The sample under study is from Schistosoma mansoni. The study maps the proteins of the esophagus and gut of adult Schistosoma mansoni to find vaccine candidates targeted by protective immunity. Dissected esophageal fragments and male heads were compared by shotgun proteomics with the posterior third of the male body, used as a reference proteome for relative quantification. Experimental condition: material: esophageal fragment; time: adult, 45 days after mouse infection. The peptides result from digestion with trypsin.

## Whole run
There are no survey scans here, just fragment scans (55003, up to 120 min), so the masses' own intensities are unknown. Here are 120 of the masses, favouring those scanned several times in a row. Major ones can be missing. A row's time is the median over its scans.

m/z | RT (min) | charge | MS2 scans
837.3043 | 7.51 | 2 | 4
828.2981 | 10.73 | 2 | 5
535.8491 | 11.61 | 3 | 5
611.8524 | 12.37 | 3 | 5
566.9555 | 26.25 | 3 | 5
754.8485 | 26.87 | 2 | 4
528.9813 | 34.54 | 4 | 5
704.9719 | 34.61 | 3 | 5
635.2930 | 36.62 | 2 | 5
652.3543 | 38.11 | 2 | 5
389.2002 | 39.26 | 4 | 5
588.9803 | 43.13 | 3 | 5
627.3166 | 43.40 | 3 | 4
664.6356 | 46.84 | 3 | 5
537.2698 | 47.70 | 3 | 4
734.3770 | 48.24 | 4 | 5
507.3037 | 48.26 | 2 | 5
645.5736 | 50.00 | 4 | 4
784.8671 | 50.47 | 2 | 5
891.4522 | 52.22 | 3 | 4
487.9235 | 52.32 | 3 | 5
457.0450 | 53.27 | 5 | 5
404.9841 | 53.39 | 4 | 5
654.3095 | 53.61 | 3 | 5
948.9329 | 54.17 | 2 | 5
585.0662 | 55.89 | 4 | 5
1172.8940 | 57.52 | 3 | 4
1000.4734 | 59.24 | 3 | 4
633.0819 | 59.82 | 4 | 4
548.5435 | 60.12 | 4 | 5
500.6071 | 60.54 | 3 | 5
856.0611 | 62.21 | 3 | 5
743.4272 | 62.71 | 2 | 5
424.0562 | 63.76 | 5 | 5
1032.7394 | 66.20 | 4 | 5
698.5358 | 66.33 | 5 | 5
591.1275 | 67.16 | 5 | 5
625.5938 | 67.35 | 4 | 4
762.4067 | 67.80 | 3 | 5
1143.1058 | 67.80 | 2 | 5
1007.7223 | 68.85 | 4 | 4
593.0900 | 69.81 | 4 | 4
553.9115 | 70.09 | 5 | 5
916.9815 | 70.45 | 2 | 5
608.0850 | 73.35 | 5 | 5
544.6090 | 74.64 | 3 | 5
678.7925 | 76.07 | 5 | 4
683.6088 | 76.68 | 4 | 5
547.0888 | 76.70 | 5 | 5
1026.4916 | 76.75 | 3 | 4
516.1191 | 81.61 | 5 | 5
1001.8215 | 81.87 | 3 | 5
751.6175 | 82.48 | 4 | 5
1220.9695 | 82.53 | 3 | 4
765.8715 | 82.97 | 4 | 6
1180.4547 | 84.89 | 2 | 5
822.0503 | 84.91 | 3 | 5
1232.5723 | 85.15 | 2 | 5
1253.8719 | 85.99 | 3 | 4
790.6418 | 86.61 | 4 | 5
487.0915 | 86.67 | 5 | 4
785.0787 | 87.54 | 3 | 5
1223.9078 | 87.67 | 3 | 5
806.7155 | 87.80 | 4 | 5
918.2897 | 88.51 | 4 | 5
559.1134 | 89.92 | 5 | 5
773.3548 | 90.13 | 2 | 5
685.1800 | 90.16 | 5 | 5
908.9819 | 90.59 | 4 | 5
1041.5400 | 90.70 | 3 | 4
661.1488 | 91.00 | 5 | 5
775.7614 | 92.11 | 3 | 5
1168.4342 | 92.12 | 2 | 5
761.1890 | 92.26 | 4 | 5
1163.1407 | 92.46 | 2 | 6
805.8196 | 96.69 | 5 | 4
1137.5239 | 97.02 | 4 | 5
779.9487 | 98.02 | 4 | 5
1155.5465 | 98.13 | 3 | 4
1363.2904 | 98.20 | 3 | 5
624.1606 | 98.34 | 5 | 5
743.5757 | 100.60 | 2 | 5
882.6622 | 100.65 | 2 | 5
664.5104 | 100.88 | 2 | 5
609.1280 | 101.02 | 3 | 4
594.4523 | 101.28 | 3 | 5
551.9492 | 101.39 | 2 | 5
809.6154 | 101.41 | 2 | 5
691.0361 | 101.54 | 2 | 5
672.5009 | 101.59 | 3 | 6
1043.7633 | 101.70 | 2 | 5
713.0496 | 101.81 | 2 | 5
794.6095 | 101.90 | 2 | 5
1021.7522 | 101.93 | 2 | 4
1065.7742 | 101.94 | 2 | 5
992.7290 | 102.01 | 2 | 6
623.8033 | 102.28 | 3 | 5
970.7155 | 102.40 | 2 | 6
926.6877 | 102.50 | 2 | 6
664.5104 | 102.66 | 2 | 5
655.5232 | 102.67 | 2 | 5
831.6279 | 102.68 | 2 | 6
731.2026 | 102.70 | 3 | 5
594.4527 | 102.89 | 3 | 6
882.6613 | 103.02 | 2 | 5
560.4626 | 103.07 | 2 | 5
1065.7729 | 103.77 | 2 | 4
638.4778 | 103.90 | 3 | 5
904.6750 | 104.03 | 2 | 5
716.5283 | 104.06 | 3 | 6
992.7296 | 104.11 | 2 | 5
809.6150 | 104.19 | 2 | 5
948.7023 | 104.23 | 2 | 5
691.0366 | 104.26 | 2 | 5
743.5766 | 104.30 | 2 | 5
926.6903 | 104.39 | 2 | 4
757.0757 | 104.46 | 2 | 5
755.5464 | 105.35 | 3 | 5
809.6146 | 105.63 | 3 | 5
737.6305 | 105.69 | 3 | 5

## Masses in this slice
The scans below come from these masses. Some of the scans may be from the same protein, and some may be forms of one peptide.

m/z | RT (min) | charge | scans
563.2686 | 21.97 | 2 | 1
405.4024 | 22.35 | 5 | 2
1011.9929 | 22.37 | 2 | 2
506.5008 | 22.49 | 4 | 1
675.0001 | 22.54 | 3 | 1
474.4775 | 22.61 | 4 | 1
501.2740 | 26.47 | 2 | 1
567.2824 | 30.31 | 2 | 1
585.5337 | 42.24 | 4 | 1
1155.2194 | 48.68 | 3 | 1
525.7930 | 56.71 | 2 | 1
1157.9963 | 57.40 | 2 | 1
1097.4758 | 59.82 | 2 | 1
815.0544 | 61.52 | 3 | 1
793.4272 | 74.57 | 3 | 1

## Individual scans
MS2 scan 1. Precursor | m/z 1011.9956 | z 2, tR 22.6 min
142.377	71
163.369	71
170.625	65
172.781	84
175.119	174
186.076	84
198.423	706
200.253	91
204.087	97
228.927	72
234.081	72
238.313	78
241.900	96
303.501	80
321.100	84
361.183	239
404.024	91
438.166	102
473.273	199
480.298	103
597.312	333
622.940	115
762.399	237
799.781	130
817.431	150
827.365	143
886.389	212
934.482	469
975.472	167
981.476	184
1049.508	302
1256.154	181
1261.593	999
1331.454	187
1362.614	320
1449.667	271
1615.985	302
Ranking:
1. KKTDTSTPDDSHLHVGER: 99%
Peak labels:
y11+	1261.593
y8+	934.482
y5+	597.312
y9+	1049.508
y13+	1449.667
y3+	361.183
b7+	762.399
b4+	473.273
y1+	175.119

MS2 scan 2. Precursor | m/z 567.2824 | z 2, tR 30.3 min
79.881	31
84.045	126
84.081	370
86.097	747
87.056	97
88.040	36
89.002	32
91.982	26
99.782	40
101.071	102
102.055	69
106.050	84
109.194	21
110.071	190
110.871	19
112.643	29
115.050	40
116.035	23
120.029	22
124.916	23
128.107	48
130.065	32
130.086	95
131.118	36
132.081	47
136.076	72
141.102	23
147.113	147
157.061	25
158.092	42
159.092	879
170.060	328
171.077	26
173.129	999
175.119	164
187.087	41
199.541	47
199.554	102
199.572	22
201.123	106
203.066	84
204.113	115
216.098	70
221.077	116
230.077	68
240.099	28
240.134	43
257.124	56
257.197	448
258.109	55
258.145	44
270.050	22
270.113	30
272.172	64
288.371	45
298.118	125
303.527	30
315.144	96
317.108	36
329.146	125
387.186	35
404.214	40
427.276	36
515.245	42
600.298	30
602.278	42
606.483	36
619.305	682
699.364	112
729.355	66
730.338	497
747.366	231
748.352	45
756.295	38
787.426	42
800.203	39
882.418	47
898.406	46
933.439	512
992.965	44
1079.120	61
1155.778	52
Ranking:
1. SIWQSQQEK: 99%
Peak labels:
a2+	173.129
imm W	159.092
imm L/I	86.097
y5+	619.305
y7+	933.439
imm K-NH3	84.081
y6+	747.366
y1+	147.113
imm E-H2O	84.045
b2+	201.123
imm Q	101.071
internal WQ	315.144
y1-NH3+	130.086
internal QS	216.098
imm E	102.055
y6-H2O+	729.355
internal QQ	257.124
internal QE	258.109
y2-H2O+	258.145
y5-NH3+	602.278
y4-NH3+	515.245
y3+	404.214
y3-NH3+	387.186
internal QE-H2O	240.099

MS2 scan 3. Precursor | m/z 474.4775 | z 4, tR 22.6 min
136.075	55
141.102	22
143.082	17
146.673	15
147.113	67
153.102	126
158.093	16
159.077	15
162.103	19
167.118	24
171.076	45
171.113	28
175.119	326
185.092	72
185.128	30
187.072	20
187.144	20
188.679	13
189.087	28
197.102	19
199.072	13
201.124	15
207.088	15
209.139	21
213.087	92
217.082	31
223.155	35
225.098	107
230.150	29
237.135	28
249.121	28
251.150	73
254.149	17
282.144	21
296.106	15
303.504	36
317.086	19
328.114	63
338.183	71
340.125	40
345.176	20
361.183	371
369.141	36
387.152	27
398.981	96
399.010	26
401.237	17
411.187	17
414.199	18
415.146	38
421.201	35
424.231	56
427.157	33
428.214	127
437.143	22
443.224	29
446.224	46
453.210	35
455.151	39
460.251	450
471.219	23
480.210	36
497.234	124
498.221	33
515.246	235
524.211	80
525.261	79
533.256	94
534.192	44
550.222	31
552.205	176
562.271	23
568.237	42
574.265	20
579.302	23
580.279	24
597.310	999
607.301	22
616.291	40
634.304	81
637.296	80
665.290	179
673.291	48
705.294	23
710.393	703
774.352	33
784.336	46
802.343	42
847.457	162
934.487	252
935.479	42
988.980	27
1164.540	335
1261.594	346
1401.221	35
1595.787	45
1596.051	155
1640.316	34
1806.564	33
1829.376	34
Compared with scan 1, this peptide measures about 128.10 Da lighter. The peaks in common include that scan's y1+, y3+, y5+, y8+ and y11+. Shifted by that mass: that scan's b4+ to 345.176 (b3+ here), b7+ to 634.304 (b6+ here).
Ranking:
1. KTDTSTPDDSHLHVGER: 99%
Peak labels:
y5+	597.310
y6+	710.393
y4+	460.251
y3+	361.183
y11+	1261.594
y10+	1164.540
y1+	175.119
y8+	934.487
b5-H2O+	515.246
internal PDDSHL	665.290
internal PDDSH	552.205
y7+	847.457
b4-H2O+	428.214
internal SH	225.098
b5+	533.256
internal PD	213.087
b6+	634.304
y9++	525.261
internal HL	251.150
internal PD-CO	185.092
internal SHL	338.183
internal PDD	328.114
y7++	424.231
b4+	446.224
internal TS-H2O	171.076
b6-H2O+	616.291
internal DSH	340.125
internal DDSH	455.151
internal PDDS	415.146
y11+++	421.201
internal HL-CO	223.155
internal DSHL	453.210
internal TD	217.082
y4-NH3+	443.224
b2+	230.150
internal TS	189.087
internal HV	237.135
y5-NH3+	580.279
y5-H2O+	579.302
internal HV-CO	209.139
b16+++	574.265
b3+	345.176
internal GE	187.072
internal SH-CO	197.102
y1-NH3+	158.093
internal SH-H2O	207.088
internal GE-CO	159.077
internal TD-H2O	199.072

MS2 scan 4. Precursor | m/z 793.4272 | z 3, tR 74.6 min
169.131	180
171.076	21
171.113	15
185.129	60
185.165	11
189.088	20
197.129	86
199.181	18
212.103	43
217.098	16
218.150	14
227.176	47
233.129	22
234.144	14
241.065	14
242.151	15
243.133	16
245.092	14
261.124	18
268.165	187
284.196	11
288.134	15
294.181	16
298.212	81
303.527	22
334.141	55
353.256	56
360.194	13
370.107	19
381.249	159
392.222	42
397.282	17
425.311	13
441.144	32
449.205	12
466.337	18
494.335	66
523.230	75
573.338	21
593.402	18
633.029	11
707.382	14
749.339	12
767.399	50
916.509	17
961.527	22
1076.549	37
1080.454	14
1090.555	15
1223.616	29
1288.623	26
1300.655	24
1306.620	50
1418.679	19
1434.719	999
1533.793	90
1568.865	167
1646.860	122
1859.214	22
Ranking:
1. STYPVAIIVPNFDELRESLSK: 90%
Peak labels:
y12+	1434.719
internal PVA	268.165
internal PVAI	381.249
y14+	1646.860
y13+	1533.793
internal PV	197.129
internal AII	298.212
internal PVAII	494.335
internal AI	185.129
b3-H2O+	334.141
y13++	767.399
internal II	227.176
internal PN	212.103
y9+	1076.549
y10+	1223.616
internal YP-CO	233.129
y8+	961.527
b2-H2O+	171.076
b2+	189.088
internal YP	261.124
internal II-CO	199.181
internal PVAIIV	593.402
internal VAII	397.282
internal EL	243.133
internal VA	171.113
y2+	234.144
internal YPV	360.194
b4+	449.205
internal VAI	284.196

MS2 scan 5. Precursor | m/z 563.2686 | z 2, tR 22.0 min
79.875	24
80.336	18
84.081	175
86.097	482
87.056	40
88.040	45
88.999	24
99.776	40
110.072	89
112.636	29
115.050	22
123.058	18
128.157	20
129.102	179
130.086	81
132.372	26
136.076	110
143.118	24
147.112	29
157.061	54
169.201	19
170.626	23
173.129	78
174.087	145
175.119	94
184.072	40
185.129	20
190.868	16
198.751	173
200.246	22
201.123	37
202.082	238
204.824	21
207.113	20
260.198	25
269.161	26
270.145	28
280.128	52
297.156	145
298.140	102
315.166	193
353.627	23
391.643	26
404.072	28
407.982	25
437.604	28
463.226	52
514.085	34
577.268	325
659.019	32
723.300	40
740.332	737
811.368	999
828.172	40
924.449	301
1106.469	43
Ranking:
1. NSLAYNSNSR: 99%
Peak labels:
y7+	811.368
y6+	740.332
imm L/I	86.097
y5+	577.268
y8+	924.449
b2+	202.082
b3+	315.166
a2+	174.087
b3-H2O+	297.156
imm Y	136.076
b3-NH3+	298.140
y1+	175.119
internal SL-CO	173.129
y4+	463.226
a1+	87.056
b2-H2O+	184.072
y6-NH3+	723.300
internal SL	201.123
internal LA	185.129

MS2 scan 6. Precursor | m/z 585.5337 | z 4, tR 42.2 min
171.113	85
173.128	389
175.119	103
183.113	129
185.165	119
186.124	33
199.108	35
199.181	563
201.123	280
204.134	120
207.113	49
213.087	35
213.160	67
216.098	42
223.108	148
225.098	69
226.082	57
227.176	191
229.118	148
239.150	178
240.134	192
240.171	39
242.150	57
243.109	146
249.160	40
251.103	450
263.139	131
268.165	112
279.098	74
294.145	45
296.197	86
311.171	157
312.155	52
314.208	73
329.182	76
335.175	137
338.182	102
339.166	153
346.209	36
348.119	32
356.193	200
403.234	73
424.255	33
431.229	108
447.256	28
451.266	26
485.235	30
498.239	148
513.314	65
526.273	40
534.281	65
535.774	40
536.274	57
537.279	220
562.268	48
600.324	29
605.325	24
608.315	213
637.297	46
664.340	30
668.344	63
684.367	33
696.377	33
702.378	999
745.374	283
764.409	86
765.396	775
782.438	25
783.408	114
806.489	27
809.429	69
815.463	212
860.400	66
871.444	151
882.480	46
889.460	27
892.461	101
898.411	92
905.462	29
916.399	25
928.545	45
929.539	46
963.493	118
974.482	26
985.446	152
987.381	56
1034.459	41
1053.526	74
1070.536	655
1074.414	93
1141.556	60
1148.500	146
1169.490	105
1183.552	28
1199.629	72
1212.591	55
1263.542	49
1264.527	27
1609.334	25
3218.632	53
Ranking:
1. IDYSYTERPHNPTPGIYMGK: 90%
Peak labels:
y7+	765.396
a2+	201.123
b2+	229.118
y4+	498.239
y3+	335.175
y2+	204.134
y9+	963.493
y6+	668.344
y2-H2O+	186.124
y17++	974.482
Apparently also in the isolation window: LISIQKPIDHASAFGR, charge 3, m/z 585.00; its peaks: y1+ 175.119, b2+ 227.176, b3+ 314.208, y5+ 537.279, y6+ 608.315, y7+ 745.374, y8+ 860.400, y10+ 1070.536

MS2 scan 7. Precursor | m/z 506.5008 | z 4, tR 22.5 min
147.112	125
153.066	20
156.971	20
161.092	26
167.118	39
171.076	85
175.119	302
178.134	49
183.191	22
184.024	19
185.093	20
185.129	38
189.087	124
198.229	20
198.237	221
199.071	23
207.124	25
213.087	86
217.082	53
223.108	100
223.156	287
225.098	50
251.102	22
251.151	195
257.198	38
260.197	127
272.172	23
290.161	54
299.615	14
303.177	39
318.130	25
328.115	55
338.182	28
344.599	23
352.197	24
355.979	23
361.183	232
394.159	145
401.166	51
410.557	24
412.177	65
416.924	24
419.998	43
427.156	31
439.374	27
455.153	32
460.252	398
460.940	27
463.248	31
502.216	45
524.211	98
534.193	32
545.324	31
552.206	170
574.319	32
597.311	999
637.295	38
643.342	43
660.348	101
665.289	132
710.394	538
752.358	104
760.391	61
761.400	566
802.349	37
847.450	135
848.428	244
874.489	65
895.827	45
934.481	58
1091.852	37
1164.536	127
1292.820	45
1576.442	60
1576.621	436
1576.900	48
Same neutral mass as scan 1, at another charge and at about the same time. Recurring here: that scan's y1+, y3+, y5+ and y8+.
Ranking:
1. KKTDTSTPDDSHLHVGER: 99%
Peak labels:
y5+	597.311
y6+	710.394
y4+	460.252
y1+	175.119
y3+	361.183
internal PDDSH	552.206
y7+	847.450
internal PDDSHL	665.289
y10+	1164.536
y8+	934.481
internal PDD	328.115
internal STPD	401.166
b6-H2O+	643.342
b2+	257.198
b5+	574.319
internal DDSH	455.153
internal SHL	338.182
internal TDT	318.130

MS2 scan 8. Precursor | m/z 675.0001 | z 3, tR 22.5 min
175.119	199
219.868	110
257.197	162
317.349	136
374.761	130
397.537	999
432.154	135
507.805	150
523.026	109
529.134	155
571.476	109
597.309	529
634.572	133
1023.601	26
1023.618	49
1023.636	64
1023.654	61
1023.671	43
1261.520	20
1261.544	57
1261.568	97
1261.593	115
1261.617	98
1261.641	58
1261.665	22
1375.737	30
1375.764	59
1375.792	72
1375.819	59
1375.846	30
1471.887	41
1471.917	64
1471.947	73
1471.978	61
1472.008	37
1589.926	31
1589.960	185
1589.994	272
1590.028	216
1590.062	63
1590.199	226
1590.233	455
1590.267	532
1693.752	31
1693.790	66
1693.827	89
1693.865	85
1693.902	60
Same neutral mass as scan 1, in a different charge state and at about the same time. Recurring here: that scan's y1+, y5+ and y11+.
Ranking:
1. KKTDTSTPDDSHLHVGER: 60%
Peak labels:
y5+	597.309
y1+	175.119
b2+	257.197
y11+	1261.593

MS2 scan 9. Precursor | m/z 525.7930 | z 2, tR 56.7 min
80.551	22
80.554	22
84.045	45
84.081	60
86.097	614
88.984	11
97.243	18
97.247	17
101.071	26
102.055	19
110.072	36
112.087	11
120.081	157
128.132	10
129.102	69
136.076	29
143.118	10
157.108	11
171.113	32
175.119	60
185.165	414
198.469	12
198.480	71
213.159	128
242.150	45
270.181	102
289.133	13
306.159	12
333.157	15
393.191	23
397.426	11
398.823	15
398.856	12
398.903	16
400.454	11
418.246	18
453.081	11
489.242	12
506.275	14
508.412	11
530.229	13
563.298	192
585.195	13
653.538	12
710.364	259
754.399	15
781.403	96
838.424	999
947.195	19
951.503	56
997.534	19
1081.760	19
Ranking:
1. VLGAFGLSMR: 99%
Peak labels:
y8+	838.424
imm L/I	86.097
a2+	185.165
y6+	710.364
y5+	563.298
imm F	120.081
b2+	213.159
b3+	270.181
y7+	781.403
y1+	175.119
y9+	951.503
internal LGA	242.150
internal LG	171.113
y3+	393.191
internal GAFG	333.157
y4+	506.275
y2-NH3+	289.133
y2+	306.159
y1-H2O+	157.108
imm R-NH3	112.087
internal LG-CO	143.118

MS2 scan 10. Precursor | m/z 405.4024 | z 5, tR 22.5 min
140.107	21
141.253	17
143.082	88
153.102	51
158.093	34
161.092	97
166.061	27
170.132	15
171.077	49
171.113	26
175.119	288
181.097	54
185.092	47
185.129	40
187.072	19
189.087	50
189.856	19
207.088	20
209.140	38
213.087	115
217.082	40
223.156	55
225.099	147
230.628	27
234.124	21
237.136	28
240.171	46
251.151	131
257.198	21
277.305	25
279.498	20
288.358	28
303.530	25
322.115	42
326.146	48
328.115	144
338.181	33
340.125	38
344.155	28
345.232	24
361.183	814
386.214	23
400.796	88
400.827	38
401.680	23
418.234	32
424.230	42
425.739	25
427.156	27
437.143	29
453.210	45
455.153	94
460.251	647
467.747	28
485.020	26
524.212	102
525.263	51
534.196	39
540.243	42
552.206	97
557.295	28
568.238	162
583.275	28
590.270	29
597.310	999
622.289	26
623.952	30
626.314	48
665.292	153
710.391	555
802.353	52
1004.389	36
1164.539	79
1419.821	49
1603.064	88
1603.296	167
The same neutral mass as scan 1, in a different charge state and at about the same time. Recurring here: that scan's y1+, y3+ and y5+.
Ranking:
1. KKTDTSTPDDSHLHVGER: 99%
Peak labels:
y5+	597.310
y3+	361.183
y4+	460.251
y6+	710.391
y1+	175.119
internal PDDSHL	665.292
internal SH	225.099
internal PDD	328.115
internal HL	251.151
internal PD	213.087
internal TS-CO	161.092
internal PDDSH	552.206
internal DDSH	455.153
y10+	1164.539
internal HL-CO	223.156
y3++	181.097
y9++	525.263
internal TS	189.087
internal TS-H2O	171.077
internal PD-CO	185.092
b2-NH3+	240.171
internal DSHL	453.210
internal DSH-H2O	322.115
y7++	424.230
internal TD	217.082
internal DSH	340.125
y1-NH3+	158.093
internal SHL	338.181
b5-NH3+	557.295
b4++	237.136
y3-NH3+	344.155
y8++	467.747
y4++	230.628
y11-H2O++	622.289
b3-NH3++	171.113
b2+	257.198
internal SH-H2O	207.088
internal GE	187.072

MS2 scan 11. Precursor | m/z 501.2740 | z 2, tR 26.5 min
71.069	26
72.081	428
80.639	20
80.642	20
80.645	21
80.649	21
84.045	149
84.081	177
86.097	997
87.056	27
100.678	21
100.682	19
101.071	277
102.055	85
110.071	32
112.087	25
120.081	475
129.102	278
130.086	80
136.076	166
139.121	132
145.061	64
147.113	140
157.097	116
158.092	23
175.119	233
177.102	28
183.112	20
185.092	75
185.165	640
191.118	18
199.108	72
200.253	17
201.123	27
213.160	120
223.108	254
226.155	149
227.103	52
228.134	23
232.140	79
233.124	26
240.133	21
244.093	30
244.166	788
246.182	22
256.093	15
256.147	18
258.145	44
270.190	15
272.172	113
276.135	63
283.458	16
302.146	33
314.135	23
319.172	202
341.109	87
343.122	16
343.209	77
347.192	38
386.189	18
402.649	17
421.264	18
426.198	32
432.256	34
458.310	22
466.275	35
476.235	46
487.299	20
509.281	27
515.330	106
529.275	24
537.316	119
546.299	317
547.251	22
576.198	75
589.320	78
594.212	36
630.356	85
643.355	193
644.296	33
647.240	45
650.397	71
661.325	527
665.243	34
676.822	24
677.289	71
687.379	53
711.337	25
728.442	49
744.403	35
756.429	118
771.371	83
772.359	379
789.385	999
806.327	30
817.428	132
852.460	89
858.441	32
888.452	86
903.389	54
Ranking:
1. LVQDNLSGR: 99%
Peak labels:
y7+	789.385
imm L/I	86.097
a2+	185.165
y6+	661.325
imm V	72.081
y7-NH3+	772.359
y5+	546.299
imm Q	101.071
y1+	175.119
y3+	319.172
imm Q-NH3	84.045
b2+	213.160
y8+	888.452
y7-H2O+	771.371
y2+	232.140
internal SG	145.061
internal LSG	258.145
y4+	432.256
y6-NH3+	644.296
y3-NH3+	302.146
internal QD	244.093
internal LS	201.123
imm N	87.056
imm R-NH3	112.087
y5-NH3+	529.275
y1-NH3+	158.092
internal VQ	228.134
internal LSG-H2O	240.133
internal LS-H2O	183.112
y7-H2O++	386.189
Apparently also in the isolation window: SPEVIEAEK, charge 2, m/z 501.26; its peaks: y1+ 147.113, b2+ 185.092, b3+ 314.135, y3+ 347.192, y4+ 476.235, y5+ 589.320, y7+ 817.428

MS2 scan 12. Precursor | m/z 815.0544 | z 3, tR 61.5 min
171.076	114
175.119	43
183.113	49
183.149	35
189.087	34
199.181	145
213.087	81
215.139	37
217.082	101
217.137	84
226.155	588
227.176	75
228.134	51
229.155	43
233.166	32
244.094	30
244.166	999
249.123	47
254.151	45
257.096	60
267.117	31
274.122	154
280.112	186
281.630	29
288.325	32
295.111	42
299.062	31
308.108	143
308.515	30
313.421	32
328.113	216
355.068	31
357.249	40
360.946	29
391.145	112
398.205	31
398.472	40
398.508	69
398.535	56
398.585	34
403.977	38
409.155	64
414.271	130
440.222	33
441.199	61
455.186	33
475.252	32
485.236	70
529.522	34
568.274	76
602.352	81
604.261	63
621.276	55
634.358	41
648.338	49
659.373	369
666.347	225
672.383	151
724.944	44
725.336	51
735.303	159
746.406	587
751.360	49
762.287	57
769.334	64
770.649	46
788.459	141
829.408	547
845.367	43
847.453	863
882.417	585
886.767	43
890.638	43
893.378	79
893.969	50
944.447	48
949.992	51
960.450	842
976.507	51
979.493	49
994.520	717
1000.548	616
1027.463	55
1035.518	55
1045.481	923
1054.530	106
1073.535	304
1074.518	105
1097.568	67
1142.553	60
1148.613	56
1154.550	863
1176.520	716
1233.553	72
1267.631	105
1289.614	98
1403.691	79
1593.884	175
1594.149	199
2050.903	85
Ranking:
1. TDPKPDDLYMIC[Carbamidomethyl]FTSGSTGLPK: 99%
Peak labels:
y2+	244.166
b9+	1045.481
y9+	847.453
y11+	1154.550
y10+	994.520
b10+	1176.520
y2-H2O+	226.155
y8+	746.406
b8+	882.417
y15-NH3++	829.408
y7+	659.373
internal PKPDDL	666.347
internal PDD	328.113
internal C[Carbamidomethyl]F-CO	280.112
internal PDDLYM	735.303
internal IC[Carbamidomethyl]	274.122
internal C[Carbamidomethyl]F	308.108
y4+	414.271
internal C[Carbamidomethyl]FT-H2O	391.145
y12+	1267.631
b2+	217.082
b11+	1289.614
y6+	602.352
internal DP	213.087
internal C[Carbamidomethyl]FT	409.155
b7+	769.334
internal PDDLY	604.261
internal PDDL	441.199
b9-H2O+	1027.463
y10-H2O+	976.507
internal FT	249.123
internal YM	295.111
y3+	357.249
a2+	189.087
internal YM-CO	267.117

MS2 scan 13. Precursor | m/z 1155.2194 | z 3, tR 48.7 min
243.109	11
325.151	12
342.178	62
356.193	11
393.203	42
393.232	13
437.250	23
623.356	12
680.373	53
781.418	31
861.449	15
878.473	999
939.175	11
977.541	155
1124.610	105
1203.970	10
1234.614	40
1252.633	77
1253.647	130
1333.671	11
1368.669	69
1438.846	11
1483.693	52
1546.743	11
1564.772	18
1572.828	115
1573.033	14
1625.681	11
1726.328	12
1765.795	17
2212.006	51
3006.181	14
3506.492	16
Ranking:
1. VQNLTGSVSHTQPTNSNNTDDEFVPTGSVYVR: 90%
Peak labels:
y8+	878.473
y9+	977.541
y11+	1253.647
y10+	1124.610
b12+	1252.633
y12+	1368.669
b3+	342.178
y6+	680.373
y13+	1483.693
y20+	2212.006
b12-H2O+	1234.614
y7+	781.418
y3+	437.250
b15+	1564.772
y8-NH3+	861.449
y5+	623.356
b3-NH3+	325.151
internal QNL	356.193
internal QN	243.109
b15-H2O+	1546.743

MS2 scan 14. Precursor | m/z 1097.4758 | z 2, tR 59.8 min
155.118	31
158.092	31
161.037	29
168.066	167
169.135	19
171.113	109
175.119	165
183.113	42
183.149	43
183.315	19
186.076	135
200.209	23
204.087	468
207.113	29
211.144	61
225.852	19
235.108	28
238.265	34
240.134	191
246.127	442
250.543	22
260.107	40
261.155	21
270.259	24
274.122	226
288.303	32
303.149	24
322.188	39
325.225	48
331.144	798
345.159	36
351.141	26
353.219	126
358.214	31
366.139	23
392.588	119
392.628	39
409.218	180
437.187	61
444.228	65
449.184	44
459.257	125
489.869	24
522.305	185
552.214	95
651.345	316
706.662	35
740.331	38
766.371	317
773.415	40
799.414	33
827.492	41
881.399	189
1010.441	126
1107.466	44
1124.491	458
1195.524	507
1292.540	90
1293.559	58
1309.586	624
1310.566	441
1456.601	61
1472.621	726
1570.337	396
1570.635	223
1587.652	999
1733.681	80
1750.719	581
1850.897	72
Ranking:
1. AVC[Carbamidomethyl]LYDYNANEDDELSFR: 99%
Peak labels:
y13+	1587.652
b3+	331.144
y12+	1472.621
y14+	1750.719
y10+	1195.524
y9+	1124.491
internal C[Carbamidomethyl]L-CO	246.127
y6+	766.371
y5+	651.345
internal C[Carbamidomethyl]L	274.122
y13-NH3+	1570.635
y7+	881.399
y4+	522.305
y3+	409.218
y1+	175.119
y8+	1010.441
b2+	171.113
internal C[Carbamidomethyl]LYD	552.214
y11-NH3+	1292.540
y14-NH3+	1733.681
b4+	444.228
internal C[Carbamidomethyl]LY	437.187
y9-NH3+	1107.466
internal VC[Carbamidomethyl]	260.107
y2+	322.188
y1-NH3+	158.092
internal SF-CO	207.113
internal SF	235.108
a3+	303.149

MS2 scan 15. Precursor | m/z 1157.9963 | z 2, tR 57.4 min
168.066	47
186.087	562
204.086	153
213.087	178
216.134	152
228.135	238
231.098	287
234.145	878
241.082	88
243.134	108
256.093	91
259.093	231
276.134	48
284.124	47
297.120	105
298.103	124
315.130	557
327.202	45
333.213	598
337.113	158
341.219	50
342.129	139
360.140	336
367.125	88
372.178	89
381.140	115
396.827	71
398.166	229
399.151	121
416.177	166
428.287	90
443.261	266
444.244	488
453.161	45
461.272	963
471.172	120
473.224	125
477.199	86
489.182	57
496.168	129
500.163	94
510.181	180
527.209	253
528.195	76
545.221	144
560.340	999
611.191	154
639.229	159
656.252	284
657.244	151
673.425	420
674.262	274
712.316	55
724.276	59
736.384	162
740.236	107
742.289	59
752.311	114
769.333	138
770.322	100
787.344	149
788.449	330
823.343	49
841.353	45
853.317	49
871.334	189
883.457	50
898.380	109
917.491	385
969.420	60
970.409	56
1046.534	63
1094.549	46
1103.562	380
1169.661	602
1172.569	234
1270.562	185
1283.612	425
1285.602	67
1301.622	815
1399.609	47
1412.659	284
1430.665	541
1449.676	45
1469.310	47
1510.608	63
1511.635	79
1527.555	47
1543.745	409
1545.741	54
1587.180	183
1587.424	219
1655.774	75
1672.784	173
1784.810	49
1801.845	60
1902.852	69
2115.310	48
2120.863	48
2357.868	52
Ranking:
1. NAETEELEES[Phospho]GEEDIVQVSK: 99%
Peak labels:
y5+	560.340
y4+	461.272
y2+	234.145
y12-H3PO4+	1301.622
y3+	333.213
b2+	186.087
b3+	315.130
y13-H3PO4+	1430.665
y4-NH3+	444.244
y6+	673.425
y14-H3PO4+	1543.745
y8+	917.491
y10+	1103.562
internal ETE	360.140
y7+	788.449
internal ET	231.098
b6-H2O+	656.252
b6+	674.262
y4-H2O+	443.261
b5-H2O+	527.209
internal VQ	228.135
y11-H3PO4+	1172.569
internal EE	259.093
b4-H2O+	398.166
y11+	1270.562
internal ET-H2O	213.087
y15-H3PO4+	1672.784
b4+	416.177
y2-H2O+	216.134
b7+	787.344
b5+	545.221
internal ETE-H2O	342.129
b7-H2O+	769.333
internal TEEL	473.224
b3-NH3+	298.103
b4-NH3+	399.151
b8-H2O+	898.380
internal EL	243.134
b3-H2O+	297.120
b7-NH3+	770.322
internal EEL	372.178
internal EE-H2O	241.082
b5-NH3+	528.195
y9+	1046.534
y16-H3PO4+	1801.845
internal ETEE	489.182
internal IVQ	341.219
y12+	1399.609
internal VQV	327.202

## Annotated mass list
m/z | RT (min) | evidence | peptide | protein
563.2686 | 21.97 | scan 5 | NSLAYNSNSR | Transformer-2-related (G4VMJ2)
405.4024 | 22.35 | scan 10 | KKTDTSTPDDSHLHVGER | SmIrV1 protein (Q04702)
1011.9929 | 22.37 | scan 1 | KKTDTSTPDDSHLHVGER | SmIrV1 protein (Q04702)
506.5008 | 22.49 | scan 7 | KKTDTSTPDDSHLHVGER | SmIrV1 protein (Q04702)
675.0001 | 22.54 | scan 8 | KKTDTSTPDDSHLHVGER (uncertain) | SmIrV1 protein (Q04702), if the peptide is right
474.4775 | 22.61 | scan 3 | KTDTSTPDDSHLHVGER | SmIrV1 protein (Q04702)
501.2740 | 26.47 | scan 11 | LVQDNLSGR | Transformer-2-related (G4VMJ2)
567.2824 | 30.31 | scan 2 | SIWQSQQEK | Drebrin-like protein (A0A5K4F1H5)
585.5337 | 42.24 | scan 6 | IDYSYTERPHNPTPGIYMGK | Transformer-2-related (G4VMJ2)
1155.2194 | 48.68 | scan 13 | VQNLTGSVSHTQPTNSNNTDDEFVPTGSVYVR | Drebrin-like protein (A0A5K4F1H5)
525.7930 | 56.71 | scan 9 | VLGAFGLSMR | Transformer-2-related (G4VMJ2)
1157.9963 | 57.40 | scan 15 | NAETEELEES[Phospho]GEEDIVQVSK | SmIrV1 protein (Q04702)
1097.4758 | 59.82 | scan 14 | AVC[Carbamidomethyl]LYDYNANEDDELSFR | Drebrin-like protein (A0A5K4F1H5)
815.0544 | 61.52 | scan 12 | TDPKPDDLYMIC[Carbamidomethyl]FTSGSTGLPK | long-chain-fatty-acid--CoA ligase (A0A3Q0KV18)
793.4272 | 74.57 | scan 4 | STYPVAIIVPNFDELRESLSK | long-chain-fatty-acid--CoA ligase (A0A3Q0KV18)

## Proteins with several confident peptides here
- Scans 1, 3, 7, 10 and 15: 3 peptides of SmIrV1 protein (Q04702). These scans cover residues 498-535 of its 582 residues. Scan 8 may belong here too.
- Scans 2, 13 and 14: 3 peptides of Drebrin-like protein (A0A5K4F1H5). These scans cover residues 126-157, 172-180 and 454-471 of its 508 residues.
- Scans 4 and 12: 2 peptides of long-chain-fatty-acid--CoA ligase (A0A3Q0KV18). These scans cover residues 234-255 and 566-586 of its 678 residues.
- Scans 5, 6, 9 and 11: 4 peptides of Transformer-2-related (G4VMJ2). These scans cover residues 119-128, 149-157, 192-211 and 271-280 of its 327 residues.